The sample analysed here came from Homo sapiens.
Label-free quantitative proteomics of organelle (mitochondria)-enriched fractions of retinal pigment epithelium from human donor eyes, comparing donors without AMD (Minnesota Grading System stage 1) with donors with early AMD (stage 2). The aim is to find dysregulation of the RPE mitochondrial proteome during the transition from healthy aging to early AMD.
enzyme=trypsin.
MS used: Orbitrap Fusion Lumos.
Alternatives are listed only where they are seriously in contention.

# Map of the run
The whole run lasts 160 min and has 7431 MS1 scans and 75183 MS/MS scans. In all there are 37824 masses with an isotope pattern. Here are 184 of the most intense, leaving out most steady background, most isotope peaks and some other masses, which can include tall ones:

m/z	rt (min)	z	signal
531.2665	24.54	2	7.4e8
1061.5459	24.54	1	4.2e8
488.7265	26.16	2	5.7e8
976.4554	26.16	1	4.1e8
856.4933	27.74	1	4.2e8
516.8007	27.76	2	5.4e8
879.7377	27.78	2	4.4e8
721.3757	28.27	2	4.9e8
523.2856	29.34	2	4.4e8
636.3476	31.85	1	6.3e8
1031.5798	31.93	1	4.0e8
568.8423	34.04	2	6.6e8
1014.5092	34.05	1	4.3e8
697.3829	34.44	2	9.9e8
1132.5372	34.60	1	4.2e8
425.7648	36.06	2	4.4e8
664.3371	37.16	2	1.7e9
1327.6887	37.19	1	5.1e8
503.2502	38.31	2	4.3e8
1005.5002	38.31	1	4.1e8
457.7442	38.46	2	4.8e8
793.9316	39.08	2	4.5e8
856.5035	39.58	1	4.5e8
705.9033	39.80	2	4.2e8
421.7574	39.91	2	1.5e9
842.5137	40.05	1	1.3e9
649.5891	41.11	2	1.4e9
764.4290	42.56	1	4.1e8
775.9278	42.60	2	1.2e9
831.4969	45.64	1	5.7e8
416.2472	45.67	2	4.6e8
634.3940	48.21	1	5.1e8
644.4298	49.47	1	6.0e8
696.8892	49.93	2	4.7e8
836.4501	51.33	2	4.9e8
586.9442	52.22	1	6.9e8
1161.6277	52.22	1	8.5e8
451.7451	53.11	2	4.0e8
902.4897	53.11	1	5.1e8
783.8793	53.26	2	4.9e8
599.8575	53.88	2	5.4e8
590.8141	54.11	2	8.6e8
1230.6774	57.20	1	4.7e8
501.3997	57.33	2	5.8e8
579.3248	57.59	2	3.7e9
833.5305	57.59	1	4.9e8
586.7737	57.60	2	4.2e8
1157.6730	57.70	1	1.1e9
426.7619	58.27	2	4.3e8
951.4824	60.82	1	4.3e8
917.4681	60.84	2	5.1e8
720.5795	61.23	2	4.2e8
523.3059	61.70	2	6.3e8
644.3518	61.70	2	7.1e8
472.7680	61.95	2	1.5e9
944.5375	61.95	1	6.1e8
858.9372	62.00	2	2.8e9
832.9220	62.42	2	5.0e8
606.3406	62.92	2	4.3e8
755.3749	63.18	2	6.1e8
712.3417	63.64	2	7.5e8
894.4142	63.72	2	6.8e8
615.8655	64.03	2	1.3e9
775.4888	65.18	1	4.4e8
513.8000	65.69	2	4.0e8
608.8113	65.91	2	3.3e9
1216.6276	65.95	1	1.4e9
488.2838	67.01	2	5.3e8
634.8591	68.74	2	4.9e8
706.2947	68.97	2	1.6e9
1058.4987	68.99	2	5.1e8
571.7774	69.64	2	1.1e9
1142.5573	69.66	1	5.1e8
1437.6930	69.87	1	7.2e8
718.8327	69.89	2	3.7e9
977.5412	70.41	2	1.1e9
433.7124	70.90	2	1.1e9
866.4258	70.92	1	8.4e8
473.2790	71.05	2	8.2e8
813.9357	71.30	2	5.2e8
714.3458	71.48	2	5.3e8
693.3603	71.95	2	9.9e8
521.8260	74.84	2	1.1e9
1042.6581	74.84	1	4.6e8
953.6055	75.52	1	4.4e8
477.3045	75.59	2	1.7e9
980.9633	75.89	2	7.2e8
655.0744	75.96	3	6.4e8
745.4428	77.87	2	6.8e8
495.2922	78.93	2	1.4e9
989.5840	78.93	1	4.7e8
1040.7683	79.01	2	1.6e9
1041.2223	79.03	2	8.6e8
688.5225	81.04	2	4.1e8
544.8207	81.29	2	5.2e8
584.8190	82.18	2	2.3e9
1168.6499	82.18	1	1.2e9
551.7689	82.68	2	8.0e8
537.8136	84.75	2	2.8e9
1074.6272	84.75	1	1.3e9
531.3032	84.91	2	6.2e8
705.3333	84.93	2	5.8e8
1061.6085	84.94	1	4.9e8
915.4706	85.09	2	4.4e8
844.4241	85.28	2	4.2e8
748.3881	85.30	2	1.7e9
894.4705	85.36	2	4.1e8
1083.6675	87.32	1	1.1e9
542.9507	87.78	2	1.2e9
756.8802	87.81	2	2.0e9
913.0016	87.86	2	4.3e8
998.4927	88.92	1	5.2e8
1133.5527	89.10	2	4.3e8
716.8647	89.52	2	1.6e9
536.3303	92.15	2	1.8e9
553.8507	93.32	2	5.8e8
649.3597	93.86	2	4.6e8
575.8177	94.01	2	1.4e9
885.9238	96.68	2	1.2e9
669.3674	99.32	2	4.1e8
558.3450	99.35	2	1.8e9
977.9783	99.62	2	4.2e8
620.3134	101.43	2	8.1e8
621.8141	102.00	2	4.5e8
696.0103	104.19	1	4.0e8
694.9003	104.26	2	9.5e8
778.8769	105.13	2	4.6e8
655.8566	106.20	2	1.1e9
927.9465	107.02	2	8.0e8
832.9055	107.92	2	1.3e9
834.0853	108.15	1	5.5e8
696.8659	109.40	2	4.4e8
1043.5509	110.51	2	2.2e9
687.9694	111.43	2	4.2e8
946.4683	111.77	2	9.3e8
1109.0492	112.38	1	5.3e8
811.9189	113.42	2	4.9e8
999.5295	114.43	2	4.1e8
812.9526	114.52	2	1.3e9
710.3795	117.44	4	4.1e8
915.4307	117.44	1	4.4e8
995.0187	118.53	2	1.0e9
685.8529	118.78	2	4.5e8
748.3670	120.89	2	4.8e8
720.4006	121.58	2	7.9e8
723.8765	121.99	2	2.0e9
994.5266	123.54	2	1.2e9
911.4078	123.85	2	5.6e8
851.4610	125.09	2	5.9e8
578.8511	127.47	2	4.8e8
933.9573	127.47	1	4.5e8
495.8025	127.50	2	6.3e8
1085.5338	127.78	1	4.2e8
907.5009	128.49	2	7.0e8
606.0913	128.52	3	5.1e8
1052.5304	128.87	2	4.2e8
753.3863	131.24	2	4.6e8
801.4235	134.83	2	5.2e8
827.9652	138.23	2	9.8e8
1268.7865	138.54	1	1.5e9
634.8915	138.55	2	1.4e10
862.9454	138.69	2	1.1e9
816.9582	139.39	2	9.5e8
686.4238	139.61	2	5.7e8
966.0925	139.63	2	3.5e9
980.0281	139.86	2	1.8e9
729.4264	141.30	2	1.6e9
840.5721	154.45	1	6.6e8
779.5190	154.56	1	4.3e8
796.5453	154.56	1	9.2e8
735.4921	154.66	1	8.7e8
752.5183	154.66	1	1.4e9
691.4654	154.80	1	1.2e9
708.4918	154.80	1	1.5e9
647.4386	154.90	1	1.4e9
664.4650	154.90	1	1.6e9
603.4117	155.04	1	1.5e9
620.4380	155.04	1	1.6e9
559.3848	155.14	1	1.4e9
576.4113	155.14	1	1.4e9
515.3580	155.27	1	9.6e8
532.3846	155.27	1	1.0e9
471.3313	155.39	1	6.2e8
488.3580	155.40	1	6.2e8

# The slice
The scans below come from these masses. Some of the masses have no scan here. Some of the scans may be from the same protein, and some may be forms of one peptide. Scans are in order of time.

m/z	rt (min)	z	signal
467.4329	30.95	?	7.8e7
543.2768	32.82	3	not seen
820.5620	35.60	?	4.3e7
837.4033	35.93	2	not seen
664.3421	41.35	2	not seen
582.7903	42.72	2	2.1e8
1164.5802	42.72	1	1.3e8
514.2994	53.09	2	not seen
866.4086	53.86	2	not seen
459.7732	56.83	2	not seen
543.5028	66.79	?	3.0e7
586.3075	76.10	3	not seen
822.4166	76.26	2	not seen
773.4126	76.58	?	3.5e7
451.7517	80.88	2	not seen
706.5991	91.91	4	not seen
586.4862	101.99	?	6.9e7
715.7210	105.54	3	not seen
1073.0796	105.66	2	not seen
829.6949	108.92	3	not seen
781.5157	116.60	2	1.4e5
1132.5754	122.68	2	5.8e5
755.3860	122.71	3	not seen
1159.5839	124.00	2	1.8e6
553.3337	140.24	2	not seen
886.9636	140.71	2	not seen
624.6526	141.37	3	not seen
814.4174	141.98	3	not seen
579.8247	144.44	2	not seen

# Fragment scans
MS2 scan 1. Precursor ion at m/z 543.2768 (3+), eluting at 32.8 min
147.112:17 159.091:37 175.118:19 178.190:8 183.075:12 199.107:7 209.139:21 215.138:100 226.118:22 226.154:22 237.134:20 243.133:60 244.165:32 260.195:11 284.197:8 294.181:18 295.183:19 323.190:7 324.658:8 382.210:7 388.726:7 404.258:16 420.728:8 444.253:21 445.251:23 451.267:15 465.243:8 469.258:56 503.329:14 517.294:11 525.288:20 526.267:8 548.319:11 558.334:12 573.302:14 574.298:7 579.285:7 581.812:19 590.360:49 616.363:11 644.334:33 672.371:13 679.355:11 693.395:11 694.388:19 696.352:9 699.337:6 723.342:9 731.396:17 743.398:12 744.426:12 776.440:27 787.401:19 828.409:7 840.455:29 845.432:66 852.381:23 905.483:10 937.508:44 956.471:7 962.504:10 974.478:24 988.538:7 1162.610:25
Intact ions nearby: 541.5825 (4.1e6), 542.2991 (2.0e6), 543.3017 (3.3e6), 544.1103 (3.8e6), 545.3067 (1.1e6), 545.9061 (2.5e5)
Matched peaks:
175.118 y1
404.258 y3
503.329 y4
590.360 y5
776.440 y6
388.726 y6(2+)
905.483 y7
962.504 y8
696.352 y12(2+)
237.134 b2
465.243 b4
579.285 b5
723.342 b7
852.381 b8
324.658 b6-H2O(2+)
209.139 a2
159.091 immonium W
Best match: HVLDNSGEWSVTKR
How sure: firm, 99%
Protein: Dephospho-CoA kinase domain-containing protein (DCAKD, Q8WVC6)

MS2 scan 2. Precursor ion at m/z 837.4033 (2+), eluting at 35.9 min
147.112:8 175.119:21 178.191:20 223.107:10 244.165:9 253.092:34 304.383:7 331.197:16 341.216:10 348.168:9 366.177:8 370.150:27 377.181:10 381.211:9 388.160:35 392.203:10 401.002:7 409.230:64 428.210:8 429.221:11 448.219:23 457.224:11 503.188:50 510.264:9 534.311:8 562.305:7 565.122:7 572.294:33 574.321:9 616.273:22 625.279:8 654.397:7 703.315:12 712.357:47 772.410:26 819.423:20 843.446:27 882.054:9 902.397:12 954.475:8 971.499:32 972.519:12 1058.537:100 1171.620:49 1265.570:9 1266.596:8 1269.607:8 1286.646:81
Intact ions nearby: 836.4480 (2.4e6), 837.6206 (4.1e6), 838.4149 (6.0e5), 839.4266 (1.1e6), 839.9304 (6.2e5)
Matched peaks:
175.119 y1
409.230 y3
572.294 y4
772.410 y6
843.446 y7
971.499 y8
1058.537 y9
1171.620 y10
1286.646 y11
712.357 y12(2+)
388.160 b3
503.188 b4
616.273 b5
902.397 b8
1265.570 b11
392.203 y3-NH3
954.475 y8-NH3
370.150 b3-H2O
223.107 a2
253.092 int HD
366.177 int HDL
Best match: SYHDLSQASLYPHR
How sure: firm, 99%
Protein: Tyrosine-protein phosphatase non-receptor type 13 (PTPN13, Q12923)

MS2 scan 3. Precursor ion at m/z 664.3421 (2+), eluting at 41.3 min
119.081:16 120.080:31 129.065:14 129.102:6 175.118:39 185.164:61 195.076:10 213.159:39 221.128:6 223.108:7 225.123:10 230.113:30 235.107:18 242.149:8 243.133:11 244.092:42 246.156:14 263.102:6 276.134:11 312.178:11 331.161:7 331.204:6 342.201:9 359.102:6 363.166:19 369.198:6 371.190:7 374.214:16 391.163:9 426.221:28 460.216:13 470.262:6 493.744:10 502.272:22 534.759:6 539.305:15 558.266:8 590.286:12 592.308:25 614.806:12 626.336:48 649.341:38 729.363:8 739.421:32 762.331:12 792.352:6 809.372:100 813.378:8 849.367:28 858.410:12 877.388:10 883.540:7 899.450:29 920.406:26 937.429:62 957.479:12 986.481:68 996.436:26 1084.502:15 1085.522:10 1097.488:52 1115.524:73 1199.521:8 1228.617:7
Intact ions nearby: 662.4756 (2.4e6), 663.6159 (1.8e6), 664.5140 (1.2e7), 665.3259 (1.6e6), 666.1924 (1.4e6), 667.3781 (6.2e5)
Matched peaks:
175.118 y1
312.178 y2
369.198 y3
426.221 y4
539.305 y5
626.336 y6
739.421 y7
899.450 y8
986.481 y9
493.744 y9(2+)
1115.524 y10
558.266 y10(2+)
1228.617 y11
614.806 y11(2+)
213.159 b2
342.201 b3
185.164 a2
Best match: VLESC(cam)LSLGGHR
How sure: firm, 99%
Protein: WD repeat-containing protein 91 (WDR91, A4D1P6)
Further peaks fit a co-eluting peptide: GADFQC(cam)FQQAR, 2+, precursor 664.29. Ions: b2 129.065, b3 244.092, y2 246.156, y3 374.214, b4 391.163, y4 502.272, y5 649.341, y6 809.372, y7 937.429, y8 1084.502, y9 1199.521

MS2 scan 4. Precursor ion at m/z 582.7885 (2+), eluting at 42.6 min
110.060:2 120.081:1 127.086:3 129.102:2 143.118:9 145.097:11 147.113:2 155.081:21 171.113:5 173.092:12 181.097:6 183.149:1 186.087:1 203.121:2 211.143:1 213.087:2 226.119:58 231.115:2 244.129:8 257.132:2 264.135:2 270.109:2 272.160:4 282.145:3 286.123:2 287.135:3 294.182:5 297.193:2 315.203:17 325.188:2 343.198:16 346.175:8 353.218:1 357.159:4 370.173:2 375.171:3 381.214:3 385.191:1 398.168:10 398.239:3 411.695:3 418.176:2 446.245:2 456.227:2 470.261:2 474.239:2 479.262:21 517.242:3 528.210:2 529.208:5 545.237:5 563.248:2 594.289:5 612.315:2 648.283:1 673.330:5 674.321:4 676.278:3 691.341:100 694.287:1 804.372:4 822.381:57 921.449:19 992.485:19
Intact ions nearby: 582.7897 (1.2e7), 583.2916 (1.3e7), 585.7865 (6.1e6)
Matched peaks:
147.113 y1
294.182 y2
479.262 y4
594.289 y5
691.341 y6
346.175 y6(2+)
822.381 y7
411.695 y7(2+)
921.449 y8
992.485 y9
173.092 b2
244.129 b3
343.198 b4
474.239 b5
129.102 y1-H2O
673.330 y6-H2O
674.321 y6-NH3
804.372 y7-H2O
155.081 b2-H2O
226.119 b3-H2O
325.188 b4-H2O
456.227 b5-H2O
145.097 a2
315.203 a4
446.245 a5
143.118 int AV-CO
171.113 int AV
186.087 int GQ
203.121 int VM-CO
213.087 int PD
231.115 int VM
270.109 int PDG
272.160 int TAV
398.168 int PDGQ
545.237 int PDGQF
120.081 immonium F
Best match: ATAVMPDGQFK
How sure: firm, 99%
Protein: Peroxiredoxin-1 (PRDX1, Q06830)

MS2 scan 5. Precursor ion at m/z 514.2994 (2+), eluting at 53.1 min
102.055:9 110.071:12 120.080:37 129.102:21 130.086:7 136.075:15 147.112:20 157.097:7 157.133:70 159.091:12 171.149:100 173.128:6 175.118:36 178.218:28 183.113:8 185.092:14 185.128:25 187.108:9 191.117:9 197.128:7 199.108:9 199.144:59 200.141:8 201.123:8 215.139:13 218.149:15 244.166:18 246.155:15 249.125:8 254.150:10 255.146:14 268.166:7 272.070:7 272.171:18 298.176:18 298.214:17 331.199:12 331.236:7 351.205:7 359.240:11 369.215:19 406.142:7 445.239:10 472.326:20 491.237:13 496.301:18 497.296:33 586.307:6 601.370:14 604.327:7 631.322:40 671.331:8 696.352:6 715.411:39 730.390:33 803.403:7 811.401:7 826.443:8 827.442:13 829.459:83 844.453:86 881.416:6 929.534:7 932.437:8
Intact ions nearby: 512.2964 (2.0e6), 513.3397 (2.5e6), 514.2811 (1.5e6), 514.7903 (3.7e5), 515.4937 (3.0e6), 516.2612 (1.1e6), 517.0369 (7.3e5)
Matched peaks:
147.112 y1
244.166 y2
331.199 y3
445.239 y4
631.322 y5
730.390 y6
829.459 y7
199.144 b2
298.214 b3
129.102 y1-H2O
130.086 y1-NH3
171.149 a2
159.091 immonium W
Best match: VVVVWNSPK
How sure: firm, 99%
Protein: Exostosin-like 3 (EXTL3, O43909)
Further peaks fit a co-eluting peptide: AIENELLAR, 2+, precursor 514.79. Ions: y1 175.118, b2 185.128, y2 246.155, y3 359.240, y4 472.326, y5 601.370, y6 715.411, y7 844.453

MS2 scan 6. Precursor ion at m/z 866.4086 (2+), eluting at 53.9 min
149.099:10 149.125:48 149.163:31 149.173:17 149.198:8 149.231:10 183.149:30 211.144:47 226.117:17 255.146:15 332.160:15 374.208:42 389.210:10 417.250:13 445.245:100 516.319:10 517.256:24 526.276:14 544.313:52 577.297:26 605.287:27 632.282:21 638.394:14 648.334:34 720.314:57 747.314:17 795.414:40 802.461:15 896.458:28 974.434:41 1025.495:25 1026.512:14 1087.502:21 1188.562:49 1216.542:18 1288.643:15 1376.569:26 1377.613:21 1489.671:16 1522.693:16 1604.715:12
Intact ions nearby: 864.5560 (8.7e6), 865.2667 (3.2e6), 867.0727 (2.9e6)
Matched peaks:
517.256 y4
632.282 y5
747.314 y6
974.434 y8
1087.502 y9
1216.542 y10
1376.569 y11
1489.671 y12
255.146 y2-NH3
226.117 b2-NH3
Best match: KNLC(cam)EININ(deam)DNMPR
How sure: good, 95%
Protein: WD repeat-containing protein 91 (WDR91, A4D1P6)

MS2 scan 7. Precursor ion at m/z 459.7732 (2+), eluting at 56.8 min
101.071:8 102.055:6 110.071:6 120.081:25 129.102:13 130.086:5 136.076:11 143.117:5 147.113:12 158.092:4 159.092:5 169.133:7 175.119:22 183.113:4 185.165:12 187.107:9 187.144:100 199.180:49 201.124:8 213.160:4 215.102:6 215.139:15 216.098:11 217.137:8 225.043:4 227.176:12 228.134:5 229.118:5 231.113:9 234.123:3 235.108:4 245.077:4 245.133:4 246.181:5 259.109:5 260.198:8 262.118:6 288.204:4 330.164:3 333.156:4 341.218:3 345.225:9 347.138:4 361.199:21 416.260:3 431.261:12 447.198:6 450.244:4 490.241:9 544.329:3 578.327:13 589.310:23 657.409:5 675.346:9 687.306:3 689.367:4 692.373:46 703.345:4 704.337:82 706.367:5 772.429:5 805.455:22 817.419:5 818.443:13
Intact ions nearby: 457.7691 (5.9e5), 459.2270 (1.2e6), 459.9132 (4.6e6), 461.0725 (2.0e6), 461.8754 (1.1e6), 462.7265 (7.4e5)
Matched peaks:
147.113 y1
246.181 y2
431.261 y4
578.327 y5
692.373 y6
805.455 y7
227.176 b2
341.218 b3
772.429 b7
129.102 y1-H2O
130.086 y1-NH3
675.346 y6-NH3
199.180 a2
333.156 int FGQ
447.198 int NFGQ
101.071 immonium Q
120.081 immonium F
Best match: ILNFGQVK
How sure: firm, 99%
Protein: Phosphatidylserine decarboxylase proenzyme, mitochondrial (PISD, Q9UG56)

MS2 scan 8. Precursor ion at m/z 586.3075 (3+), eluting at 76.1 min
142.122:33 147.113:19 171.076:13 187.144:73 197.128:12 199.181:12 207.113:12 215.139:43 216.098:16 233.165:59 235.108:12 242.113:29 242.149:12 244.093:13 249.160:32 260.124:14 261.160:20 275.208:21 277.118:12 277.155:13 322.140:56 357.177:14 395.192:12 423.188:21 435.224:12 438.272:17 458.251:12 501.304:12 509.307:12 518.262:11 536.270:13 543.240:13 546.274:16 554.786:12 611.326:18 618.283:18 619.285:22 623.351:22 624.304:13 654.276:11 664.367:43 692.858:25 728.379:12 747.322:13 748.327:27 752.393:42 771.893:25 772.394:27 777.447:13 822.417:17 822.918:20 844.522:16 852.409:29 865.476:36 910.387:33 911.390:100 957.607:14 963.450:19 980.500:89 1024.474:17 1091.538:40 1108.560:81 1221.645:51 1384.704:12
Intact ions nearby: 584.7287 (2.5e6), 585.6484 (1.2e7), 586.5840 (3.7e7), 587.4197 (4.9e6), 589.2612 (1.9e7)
Matched peaks:
147.113 y1
275.208 y2
438.272 y3
509.307 y4
623.351 y5
752.393 y6
865.476 y7
980.500 y8
1108.560 y9
554.786 y9(2+)
1221.645 y10
611.326 y10(2+)
1384.704 y11
692.858 y11(2+)
728.379 y12(2+)
771.893 y13(2+)
822.417 y14(2+)
215.139 b2
536.270 b5
1091.538 y9-NH3
546.274 y9-NH3(2+)
197.128 b2-H2O
518.262 b5-H2O
187.144 a2
207.113 int AY-CO
216.098 int QD-CO
235.108 int AY
242.113 int TSA-H2O
242.149 int LQ
244.093 int QD
249.160 int YL-CO
260.124 int TSA
277.155 int YL
322.140 int SAY
357.177 int LQD
423.188 int TSAY
435.224 int SAYL
772.394 y13(2+)+i
822.918 y14(2+)+i
Best match: ITSAYLQDIENAYKK
How sure: firm, 99%
Protein: NADH dehydrogenase [ubiquinone] 1 alpha subcomplex subunit 10, mitochondrial (NDUFA10, O95299)

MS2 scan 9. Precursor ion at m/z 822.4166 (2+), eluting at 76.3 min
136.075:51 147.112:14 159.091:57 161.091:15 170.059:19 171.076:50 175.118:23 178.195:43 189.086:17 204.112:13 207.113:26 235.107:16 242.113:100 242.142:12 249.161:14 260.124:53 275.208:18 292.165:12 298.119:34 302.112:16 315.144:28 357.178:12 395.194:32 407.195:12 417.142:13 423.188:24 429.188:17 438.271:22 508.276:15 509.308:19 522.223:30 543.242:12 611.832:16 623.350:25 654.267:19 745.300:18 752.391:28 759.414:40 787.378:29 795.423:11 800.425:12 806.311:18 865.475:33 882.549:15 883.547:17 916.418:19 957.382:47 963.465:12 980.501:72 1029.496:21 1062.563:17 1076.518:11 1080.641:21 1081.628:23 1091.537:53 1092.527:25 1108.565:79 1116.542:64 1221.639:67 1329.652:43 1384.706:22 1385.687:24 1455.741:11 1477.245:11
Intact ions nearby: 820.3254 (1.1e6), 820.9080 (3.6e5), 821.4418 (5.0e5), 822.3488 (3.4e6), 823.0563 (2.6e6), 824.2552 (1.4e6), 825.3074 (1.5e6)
Compared with scan 8, the neutral mass is about 113.08 Da lighter. The peaks in common include scan 8's y4, y5, y6, y7, y8, y9, y10 and y11. Moved by the same mass: that scan's b5 to 423.188 (b4 here).
Matched peaks:
147.112 y1
275.208 y2
438.271 y3
509.308 y4
623.350 y5
752.391 y6
865.475 y7
980.501 y8
1108.565 y9
1221.639 y10
1384.706 y11
1455.741 y12
189.086 b2
260.124 b3
423.188 b4
963.465 y8-NH3
1091.537 y9-NH3
171.076 b2-H2O
242.113 b3-H2O
161.091 a2
395.194 a4
207.113 int AY-CO
235.107 int AY
292.165 int YK
357.178 int LQD
136.075 immonium Y
Best match: TSAYLQDIENAYKK
How sure: firm, 99%
Protein: NADH dehydrogenase [ubiquinone] 1 alpha subcomplex subunit 10, mitochondrial (NDUFA10, O95299)

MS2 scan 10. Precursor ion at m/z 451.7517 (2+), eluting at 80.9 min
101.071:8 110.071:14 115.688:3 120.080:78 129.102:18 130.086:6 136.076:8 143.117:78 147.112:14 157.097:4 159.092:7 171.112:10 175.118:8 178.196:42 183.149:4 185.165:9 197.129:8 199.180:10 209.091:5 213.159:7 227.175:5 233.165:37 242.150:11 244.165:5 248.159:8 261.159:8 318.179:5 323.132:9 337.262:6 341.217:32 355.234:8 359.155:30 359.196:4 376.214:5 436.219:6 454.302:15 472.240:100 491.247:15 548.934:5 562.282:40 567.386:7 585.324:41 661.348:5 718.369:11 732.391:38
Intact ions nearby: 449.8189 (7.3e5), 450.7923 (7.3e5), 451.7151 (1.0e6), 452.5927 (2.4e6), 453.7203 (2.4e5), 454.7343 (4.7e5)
Matched peaks:
147.112 y1
359.155 y3
472.240 y4
585.324 y5
732.391 y6
171.112 b2
318.179 b3
129.102 y1-H2O
130.086 y1-NH3
143.117 a2
199.180 int II-CO
227.175 int II
233.165 int LF-CO
261.159 int LF
120.080 immonium F
Best match: GLFIID(-h2o)DK
How sure: tentative, 45%
Alternative assignments: GLFIIDD(-h2o)K (tentative, 45%)
Protein: Peroxiredoxin-1 (PRDX1, Q06830) (or a close relative)

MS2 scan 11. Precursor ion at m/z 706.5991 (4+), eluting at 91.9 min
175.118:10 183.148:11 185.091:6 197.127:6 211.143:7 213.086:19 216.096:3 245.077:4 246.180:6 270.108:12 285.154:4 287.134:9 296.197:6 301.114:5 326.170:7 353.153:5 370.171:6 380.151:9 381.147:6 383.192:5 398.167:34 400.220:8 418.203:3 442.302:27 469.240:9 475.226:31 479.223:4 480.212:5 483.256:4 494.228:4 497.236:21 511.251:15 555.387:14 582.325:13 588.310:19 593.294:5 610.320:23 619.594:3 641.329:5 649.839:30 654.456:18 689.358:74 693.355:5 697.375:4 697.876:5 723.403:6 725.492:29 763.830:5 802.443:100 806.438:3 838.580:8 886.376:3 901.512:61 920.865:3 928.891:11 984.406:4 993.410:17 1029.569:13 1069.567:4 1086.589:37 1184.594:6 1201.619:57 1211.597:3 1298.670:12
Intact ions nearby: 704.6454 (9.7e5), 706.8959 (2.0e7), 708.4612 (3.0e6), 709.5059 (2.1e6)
Matched peaks:
246.180 y2
442.302 y4
555.387 y5
654.456 y6
725.492 y7
838.580 y8
216.096 b2
353.153 b3
763.830 b13(2+)
928.891 b16(2+)
619.594 b16(3+)
993.410 b17(2+)
984.406 b17-H2O(2+)
Best match: TNHEDSDKDHSFLTNDELAVLPVVK
How sure: good, 90%
Protein: Tyrosine-protein phosphatase non-receptor type 13 (PTPN13, Q12923)

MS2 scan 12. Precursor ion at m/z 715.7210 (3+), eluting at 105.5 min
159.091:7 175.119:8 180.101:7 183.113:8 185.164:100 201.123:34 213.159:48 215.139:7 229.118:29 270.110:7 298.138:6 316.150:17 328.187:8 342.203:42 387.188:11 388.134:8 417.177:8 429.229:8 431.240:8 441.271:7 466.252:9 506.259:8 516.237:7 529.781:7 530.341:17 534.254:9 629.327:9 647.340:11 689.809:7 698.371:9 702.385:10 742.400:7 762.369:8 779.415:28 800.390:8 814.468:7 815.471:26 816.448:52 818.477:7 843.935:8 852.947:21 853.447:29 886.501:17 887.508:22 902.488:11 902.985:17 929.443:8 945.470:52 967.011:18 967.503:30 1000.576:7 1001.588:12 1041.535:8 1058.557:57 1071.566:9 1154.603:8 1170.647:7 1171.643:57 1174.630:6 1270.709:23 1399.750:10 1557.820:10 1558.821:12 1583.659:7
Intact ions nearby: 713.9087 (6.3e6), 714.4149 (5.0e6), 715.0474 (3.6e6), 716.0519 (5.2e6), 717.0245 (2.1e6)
Matched peaks:
530.341 y4
702.385 y6
945.470 y8
1058.557 y9
529.781 y9(2+)
1171.643 y10
1270.709 y11
1399.750 y12
1557.820 y14
779.415 y14(2+)
852.947 y15(2+)
902.488 y16(2+)
967.011 y17(2+)
213.159 b2
342.203 b3
441.271 b4
1041.535 y9-NH3
1154.603 y10-NH3
843.935 y15-H2O(2+)
185.164 a2
201.123 int VE-CO
229.118 int VE
328.187 int VEV
387.188 int GTEV
853.447 y15(2+)+i
902.985 y16(2+)+i
1558.821 y14+i
Best match: IVEVFGTEVLLENGDINRK
How sure: firm, 99%
Protein: Dephospho-CoA kinase domain-containing protein (DCAKD, Q8WVC6)

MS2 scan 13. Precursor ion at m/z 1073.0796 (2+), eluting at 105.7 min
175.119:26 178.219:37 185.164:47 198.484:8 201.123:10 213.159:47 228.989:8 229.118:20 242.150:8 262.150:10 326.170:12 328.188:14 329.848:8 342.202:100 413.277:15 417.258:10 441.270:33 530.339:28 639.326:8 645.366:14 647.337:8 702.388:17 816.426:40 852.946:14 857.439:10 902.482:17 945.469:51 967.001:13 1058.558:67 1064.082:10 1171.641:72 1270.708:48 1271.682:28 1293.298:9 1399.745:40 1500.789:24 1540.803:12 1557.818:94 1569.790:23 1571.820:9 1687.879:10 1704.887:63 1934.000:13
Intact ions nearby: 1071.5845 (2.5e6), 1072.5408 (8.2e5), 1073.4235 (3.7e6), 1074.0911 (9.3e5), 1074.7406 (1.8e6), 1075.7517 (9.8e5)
The same neutral mass as scan 12, at another charge and at about the same time. The peaks in common include that scan's y9, y10, y11, y12, y14, y15(2+), y16(2+) and y17(2+).
Matched peaks:
417.258 y3
530.339 y4
702.388 y6
816.426 y7
945.469 y8
1058.558 y9
1171.641 y10
1270.708 y11
1399.745 y12
1557.818 y14
1704.887 y15
852.946 y15(2+)
902.482 y16(2+)
967.001 y17(2+)
213.159 b2
342.202 b3
441.270 b4
1500.789 b14
1540.803 y14-NH3
857.439 b8-H2O
185.164 a2
413.277 a4
1064.082 p-H2O(2+)
201.123 int VE-CO
229.118 int VE
328.188 int VEV
Best match: IVEVFGTEVLLENGDINRK
How sure: firm, 99%
Protein: Dephospho-CoA kinase domain-containing protein (DCAKD, Q8WVC6)

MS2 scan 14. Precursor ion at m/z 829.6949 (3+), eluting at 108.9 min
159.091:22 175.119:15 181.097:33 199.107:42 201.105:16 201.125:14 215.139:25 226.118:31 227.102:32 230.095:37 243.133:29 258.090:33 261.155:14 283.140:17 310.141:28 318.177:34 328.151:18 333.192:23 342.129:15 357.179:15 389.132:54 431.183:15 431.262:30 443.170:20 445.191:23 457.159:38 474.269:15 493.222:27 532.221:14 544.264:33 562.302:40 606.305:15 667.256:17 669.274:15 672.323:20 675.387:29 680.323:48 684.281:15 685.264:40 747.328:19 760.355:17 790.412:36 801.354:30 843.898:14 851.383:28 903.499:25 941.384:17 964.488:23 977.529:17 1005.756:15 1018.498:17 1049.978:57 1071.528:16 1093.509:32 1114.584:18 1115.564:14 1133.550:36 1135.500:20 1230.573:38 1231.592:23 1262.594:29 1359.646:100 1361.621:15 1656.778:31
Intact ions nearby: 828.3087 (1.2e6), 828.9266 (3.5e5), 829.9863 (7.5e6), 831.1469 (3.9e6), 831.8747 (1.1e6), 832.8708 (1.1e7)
Matched peaks:
333.192 y2
493.222 y3
606.305 y4
851.383 y6
964.488 y7
1093.509 y8
1230.573 y9
672.323 y10(2+)
1656.778 y13
1049.978 y17(2+)
389.132 b3
941.384 b16(2+)
201.105 a2
283.140 int PQG
443.170 int C(cam)PQG
159.091 immonium W
Best match: MPC(cam)PQGC(cam)PESLHELMNLC(cam)WK
How sure: firm, 99%
Protein: Tyrosine-protein kinase Yes (YES1, P07947)

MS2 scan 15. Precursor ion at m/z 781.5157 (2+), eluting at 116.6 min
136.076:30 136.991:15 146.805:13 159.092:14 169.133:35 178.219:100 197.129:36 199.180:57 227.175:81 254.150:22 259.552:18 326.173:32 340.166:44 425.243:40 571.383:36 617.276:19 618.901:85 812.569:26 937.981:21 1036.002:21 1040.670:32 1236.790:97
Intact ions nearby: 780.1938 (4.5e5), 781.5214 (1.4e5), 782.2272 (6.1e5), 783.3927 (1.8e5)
Matched peaks:
571.383 y5
812.569 y7
1040.670 y9
1236.790 y11
618.901 y11(2+)
227.175 b2
199.180 a2
169.133 int VP-CO
197.129 int VP
326.173 int PVE
425.243 int VPVE
Best match: ILVPVEVIKPITLK
How sure: good, 90%
Protein: Plexin-A4 (PLXNA4, Q9HCM2)

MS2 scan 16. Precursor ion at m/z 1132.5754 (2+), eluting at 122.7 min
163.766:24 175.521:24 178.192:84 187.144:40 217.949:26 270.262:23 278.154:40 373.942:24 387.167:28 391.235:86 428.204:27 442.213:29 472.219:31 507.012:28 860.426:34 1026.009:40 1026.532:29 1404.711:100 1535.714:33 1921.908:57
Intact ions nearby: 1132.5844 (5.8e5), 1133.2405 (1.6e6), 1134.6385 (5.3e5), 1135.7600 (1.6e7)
Matched peaks:
278.154 y2
391.235 y3
1404.711 y12
1921.908 y17
860.426 b8
187.144 a2
387.167 int PGTM
Best match: TLKPGTMMPEAFLQEAQIMK
How sure: tentative, 60%
Protein: Tyrosine-protein kinase Yes (YES1, P07947), if the peptide is right

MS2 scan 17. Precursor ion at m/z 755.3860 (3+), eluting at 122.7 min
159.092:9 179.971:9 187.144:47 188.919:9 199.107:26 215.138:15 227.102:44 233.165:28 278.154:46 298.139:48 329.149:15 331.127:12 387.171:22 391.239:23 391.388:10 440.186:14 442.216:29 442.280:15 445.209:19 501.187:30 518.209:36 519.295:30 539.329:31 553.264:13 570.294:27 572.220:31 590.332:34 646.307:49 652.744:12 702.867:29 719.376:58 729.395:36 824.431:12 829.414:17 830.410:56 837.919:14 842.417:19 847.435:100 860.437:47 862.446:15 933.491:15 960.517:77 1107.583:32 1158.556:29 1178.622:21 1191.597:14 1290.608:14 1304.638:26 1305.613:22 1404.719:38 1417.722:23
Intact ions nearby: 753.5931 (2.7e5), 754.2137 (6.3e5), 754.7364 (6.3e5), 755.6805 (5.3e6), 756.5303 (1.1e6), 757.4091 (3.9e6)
Matched peaks:
278.154 y2
391.239 y3
519.295 y4
590.332 y5
719.376 y6
847.435 y7
960.517 y8
1107.583 y9
1178.622 y10
1404.719 y12
702.867 y12(2+)
215.138 b2
729.395 b7
860.437 b8
1304.638 b12
1417.722 b13
837.919 b15(2+)
830.410 y7-NH3
187.144 a2
199.107 int PE-CO
227.102 int PE
298.139 int PEA
387.171 int PGTM
445.209 int PEAF
518.209 int PGTMM
Best match: TLKPGTMMPEAFLQEAQIMK
How sure: firm, 99%
Protein: Tyrosine-protein kinase Yes (YES1, P07947)

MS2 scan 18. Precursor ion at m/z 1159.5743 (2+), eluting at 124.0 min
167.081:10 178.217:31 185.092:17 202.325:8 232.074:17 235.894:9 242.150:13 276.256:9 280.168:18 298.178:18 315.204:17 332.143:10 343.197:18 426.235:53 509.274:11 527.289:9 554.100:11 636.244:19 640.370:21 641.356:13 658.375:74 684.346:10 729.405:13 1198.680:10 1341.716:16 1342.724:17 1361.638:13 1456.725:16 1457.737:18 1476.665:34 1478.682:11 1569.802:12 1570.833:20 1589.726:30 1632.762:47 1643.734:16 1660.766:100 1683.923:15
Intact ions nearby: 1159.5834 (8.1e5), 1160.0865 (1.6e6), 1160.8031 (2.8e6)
Matched peaks:
658.375 y6
729.405 y7
1341.716 y12
1456.725 y13
1569.802 y14
232.074 b2
636.244 b5
1361.638 b11
1476.665 b12
1589.726 b13
1660.766 b14
343.197 y3-H2O
640.370 y6-H2O
641.356 y6-NH3
1643.734 b14-NH3
1632.762 a14
167.081 int PS-H2O
185.092 int PS
242.150 int LQ
426.235 int PSLQ
1342.724 y12+i
1457.737 y13+i
Best match: AC(cam)EQFLLDNRNDLAPSLQTL
How sure: good, 90%
Protein: Isoform 2 of Acyl-coenzyme A thioesterase 11 (ACOT11, Q8WXI4-2)

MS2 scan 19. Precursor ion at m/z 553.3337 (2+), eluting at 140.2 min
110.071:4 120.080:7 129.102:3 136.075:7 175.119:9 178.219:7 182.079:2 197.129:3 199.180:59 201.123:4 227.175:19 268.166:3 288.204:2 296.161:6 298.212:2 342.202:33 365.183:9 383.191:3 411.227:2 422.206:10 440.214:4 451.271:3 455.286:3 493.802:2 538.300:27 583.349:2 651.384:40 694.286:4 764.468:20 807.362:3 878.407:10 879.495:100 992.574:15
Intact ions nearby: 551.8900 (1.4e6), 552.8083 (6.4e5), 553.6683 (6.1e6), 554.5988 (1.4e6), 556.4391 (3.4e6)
Matched peaks:
175.119 y1
288.204 y2
451.271 y3
538.300 y4
651.384 y5
764.468 y6
879.495 y7
992.574 y8
227.175 b2
342.202 b3
455.286 b4
199.180 a2
201.123 int LS
136.075 immonium Y
Best match: LLDILSYLR
How sure: firm, 99%
Protein: Mitochondrial ribonuclease P catalytic subunit (PRORP, O15091)

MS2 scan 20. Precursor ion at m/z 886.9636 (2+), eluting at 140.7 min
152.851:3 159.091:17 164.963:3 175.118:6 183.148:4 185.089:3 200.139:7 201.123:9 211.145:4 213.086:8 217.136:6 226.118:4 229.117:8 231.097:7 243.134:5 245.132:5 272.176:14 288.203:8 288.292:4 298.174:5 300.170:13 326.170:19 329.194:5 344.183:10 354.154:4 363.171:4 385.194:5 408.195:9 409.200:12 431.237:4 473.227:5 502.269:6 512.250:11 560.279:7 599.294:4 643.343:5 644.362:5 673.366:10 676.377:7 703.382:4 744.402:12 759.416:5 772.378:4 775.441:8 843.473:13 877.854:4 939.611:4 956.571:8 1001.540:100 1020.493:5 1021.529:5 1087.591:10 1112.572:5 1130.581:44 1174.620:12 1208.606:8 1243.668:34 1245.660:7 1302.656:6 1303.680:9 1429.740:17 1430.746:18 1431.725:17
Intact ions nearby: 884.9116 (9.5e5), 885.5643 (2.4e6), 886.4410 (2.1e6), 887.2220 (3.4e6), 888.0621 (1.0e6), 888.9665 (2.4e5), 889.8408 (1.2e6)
Matched peaks:
175.118 y1
431.237 y4
560.279 y5
673.366 y6
744.402 y7
843.473 y8
956.571 y9
1087.591 y10
1174.620 y11
1431.725 y13
229.117 b2
599.294 b5
643.343 y12-NH3(2+)
201.123 a2
Best match: DLIEQSMLVALEQAGR
How sure: firm, 99%
Protein: OTU domain-containing protein 7B (OTUD7B, Q6GQQ9)

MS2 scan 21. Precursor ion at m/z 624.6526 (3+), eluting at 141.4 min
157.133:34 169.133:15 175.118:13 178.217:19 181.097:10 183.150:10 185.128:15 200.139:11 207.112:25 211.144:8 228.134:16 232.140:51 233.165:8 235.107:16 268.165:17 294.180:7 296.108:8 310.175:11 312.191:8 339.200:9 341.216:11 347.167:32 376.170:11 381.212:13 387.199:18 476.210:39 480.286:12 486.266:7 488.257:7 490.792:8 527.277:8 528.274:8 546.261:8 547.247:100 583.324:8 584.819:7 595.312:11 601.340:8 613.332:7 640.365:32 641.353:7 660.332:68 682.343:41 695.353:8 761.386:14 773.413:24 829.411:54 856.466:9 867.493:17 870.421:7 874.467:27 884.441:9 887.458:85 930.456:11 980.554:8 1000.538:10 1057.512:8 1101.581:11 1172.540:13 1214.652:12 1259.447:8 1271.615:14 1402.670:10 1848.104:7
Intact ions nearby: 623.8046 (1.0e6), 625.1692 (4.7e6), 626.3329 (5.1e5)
Matched peaks:
310.175 y2
381.212 y3
480.286 y4
595.312 y5
682.343 y6
829.411 y7
1057.512 y9
1172.540 y10
1271.615 y11
1402.670 y12
185.128 b2
601.340 b6
930.456 b9
339.200 b4-H2O
583.324 b6-H2O
157.133 a2
Best match: AIATLMVDDLFSDVAYK
How sure: firm, 99%
Protein: Electrogenic sodium bicarbonate cotransporter 4 (SLC4A5, Q9BY07)

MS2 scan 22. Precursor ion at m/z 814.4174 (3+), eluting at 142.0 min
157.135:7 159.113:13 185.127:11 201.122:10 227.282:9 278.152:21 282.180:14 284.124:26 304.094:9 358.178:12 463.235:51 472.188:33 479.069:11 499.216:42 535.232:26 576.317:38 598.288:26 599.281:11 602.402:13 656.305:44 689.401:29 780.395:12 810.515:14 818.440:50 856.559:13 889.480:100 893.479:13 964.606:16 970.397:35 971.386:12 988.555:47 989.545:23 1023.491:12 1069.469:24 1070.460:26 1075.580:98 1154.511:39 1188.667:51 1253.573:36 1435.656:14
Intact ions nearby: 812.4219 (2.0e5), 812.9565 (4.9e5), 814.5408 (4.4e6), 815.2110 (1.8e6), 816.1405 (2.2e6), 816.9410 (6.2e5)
Matched peaks:
278.152 y2
463.235 y4
576.317 y5
689.401 y6
818.440 y7
889.480 y8
988.555 y9
1075.580 y10
1188.667 y11
893.479 y17(2+)
185.127 b2
282.180 b3
656.305 b7
1154.511 b12
1253.573 b13
157.135 a2
201.122 int IS
284.124 int PAN(deam)
304.094 int N(deam)GM
472.188 int PAN(deam)GM
499.216 int PTGEN
Best match: LAPAN(deam)GMPTGENVISVAELINAMK
How sure: good, 95%
Protein: Mitochondrial proton/calcium exchanger protein (LETM1, O95202)

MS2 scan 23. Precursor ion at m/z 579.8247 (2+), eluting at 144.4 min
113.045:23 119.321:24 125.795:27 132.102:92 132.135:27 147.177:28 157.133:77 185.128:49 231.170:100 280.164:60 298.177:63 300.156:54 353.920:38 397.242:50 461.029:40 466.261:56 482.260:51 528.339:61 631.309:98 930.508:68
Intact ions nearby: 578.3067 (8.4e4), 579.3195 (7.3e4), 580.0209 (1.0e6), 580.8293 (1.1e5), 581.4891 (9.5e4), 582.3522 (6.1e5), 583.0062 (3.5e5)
Matched peaks:
132.102 y1
231.170 y2
528.339 y5
185.128 b2
300.156 b3
631.309 b6
157.133 a2
280.164 int SLP-H2O
298.177 int SLP
397.242 int PSLV
Best match: ALDMSLPSLVL
How sure: firm, 99%
Protein: Tyrosine-protein phosphatase non-receptor type 13 (PTPN13, Q12923)

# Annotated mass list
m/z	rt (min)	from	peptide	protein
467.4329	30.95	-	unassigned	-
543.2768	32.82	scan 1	HVLDNSGEWSVTKR	DCAKD
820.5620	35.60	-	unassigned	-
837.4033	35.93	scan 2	SYHDLSQASLYPHR	PTPN13
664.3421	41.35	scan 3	VLESC(cam)LSLGGHR	WDR91
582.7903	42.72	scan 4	ATAVMPDGQFK	PRDX1
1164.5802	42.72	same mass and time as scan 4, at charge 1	ATAVMPDGQFK	PRDX1
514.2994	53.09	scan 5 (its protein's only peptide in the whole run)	VVVVWNSPK	EXTL3 (rests on one peptide)
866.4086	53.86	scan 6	KNLC(cam)EININ(deam)DNMPR	WDR91
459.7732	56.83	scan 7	ILNFGQVK	PISD
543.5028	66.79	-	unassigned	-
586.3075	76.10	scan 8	ITSAYLQDIENAYKK	NDUFA10
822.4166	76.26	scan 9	TSAYLQDIENAYKK	NDUFA10
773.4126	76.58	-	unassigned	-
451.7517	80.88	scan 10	GLFIID(-h2o)DK (site uncertain)	PRDX1 (or a close relative)
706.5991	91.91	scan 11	TNHEDSDKDHSFLTNDELAVLPVVK	PTPN13
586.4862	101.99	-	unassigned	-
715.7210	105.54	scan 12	IVEVFGTEVLLENGDINRK	DCAKD
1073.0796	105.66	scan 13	IVEVFGTEVLLENGDINRK	DCAKD
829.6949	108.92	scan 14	MPC(cam)PQGC(cam)PESLHELMNLC(cam)WK	YES1
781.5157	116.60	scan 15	ILVPVEVIKPITLK	PLXNA4
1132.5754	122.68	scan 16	TLKPGTMMPEAFLQEAQIMK (uncertain)	YES1, if the peptide is right
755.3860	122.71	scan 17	TLKPGTMMPEAFLQEAQIMK	YES1
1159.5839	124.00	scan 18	AC(cam)EQFLLDNRNDLAPSLQTL	ACOT11
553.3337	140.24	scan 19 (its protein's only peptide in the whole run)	LLDILSYLR	PRORP (rests on one peptide)
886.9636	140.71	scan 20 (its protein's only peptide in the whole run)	DLIEQSMLVALEQAGR	OTUD7B (rests on one peptide)
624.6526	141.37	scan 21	AIATLMVDDLFSDVAYK	SLC4A5
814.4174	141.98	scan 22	LAPAN(deam)GMPTGENVISVAELINAMK	LETM1
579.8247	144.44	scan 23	ALDMSLPSLVL	PTPN13

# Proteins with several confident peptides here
- Scans 1, 12 and 13: 2 peptides of Dephospho-CoA kinase domain-containing protein (DCAKD, Q8WVC6). These scans cover residues 49-67 and 174-187 of its 231 residues.
- Scans 2, 11 and 23: 3 peptides of Tyrosine-protein phosphatase non-receptor type 13 (PTPN13, Q12923). These scans cover residues 969-982, 1950-1960 and 2161-2185 of its 2485 residues.
- Scans 3 and 6: 2 peptides of WD repeat-containing protein 91 (WDR91, A4D1P6). These scans cover residues 484-497 and 700-711 of its 747 residues.
- Scans 4 and 10: 2 peptides of Peroxiredoxin-1 (PRDX1, Q06830). These scans cover residues 17-27 and 129-136 of its 199 residues. 1 of the peptides could also come from a close relative.
- Scans 8 and 9: 2 peptides of NADH dehydrogenase [ubiquinone] 1 alpha subcomplex subunit 10, mitochondrial (NDUFA10, O95299). These scans cover residues 229-243 of its 355 residues.
- Scans 14 and 17: 2 peptides of Tyrosine-protein kinase Yes (YES1, P07947). These scans cover residues 306-325 and 491-510 of its 543 residues. Scan 16 may belong here too.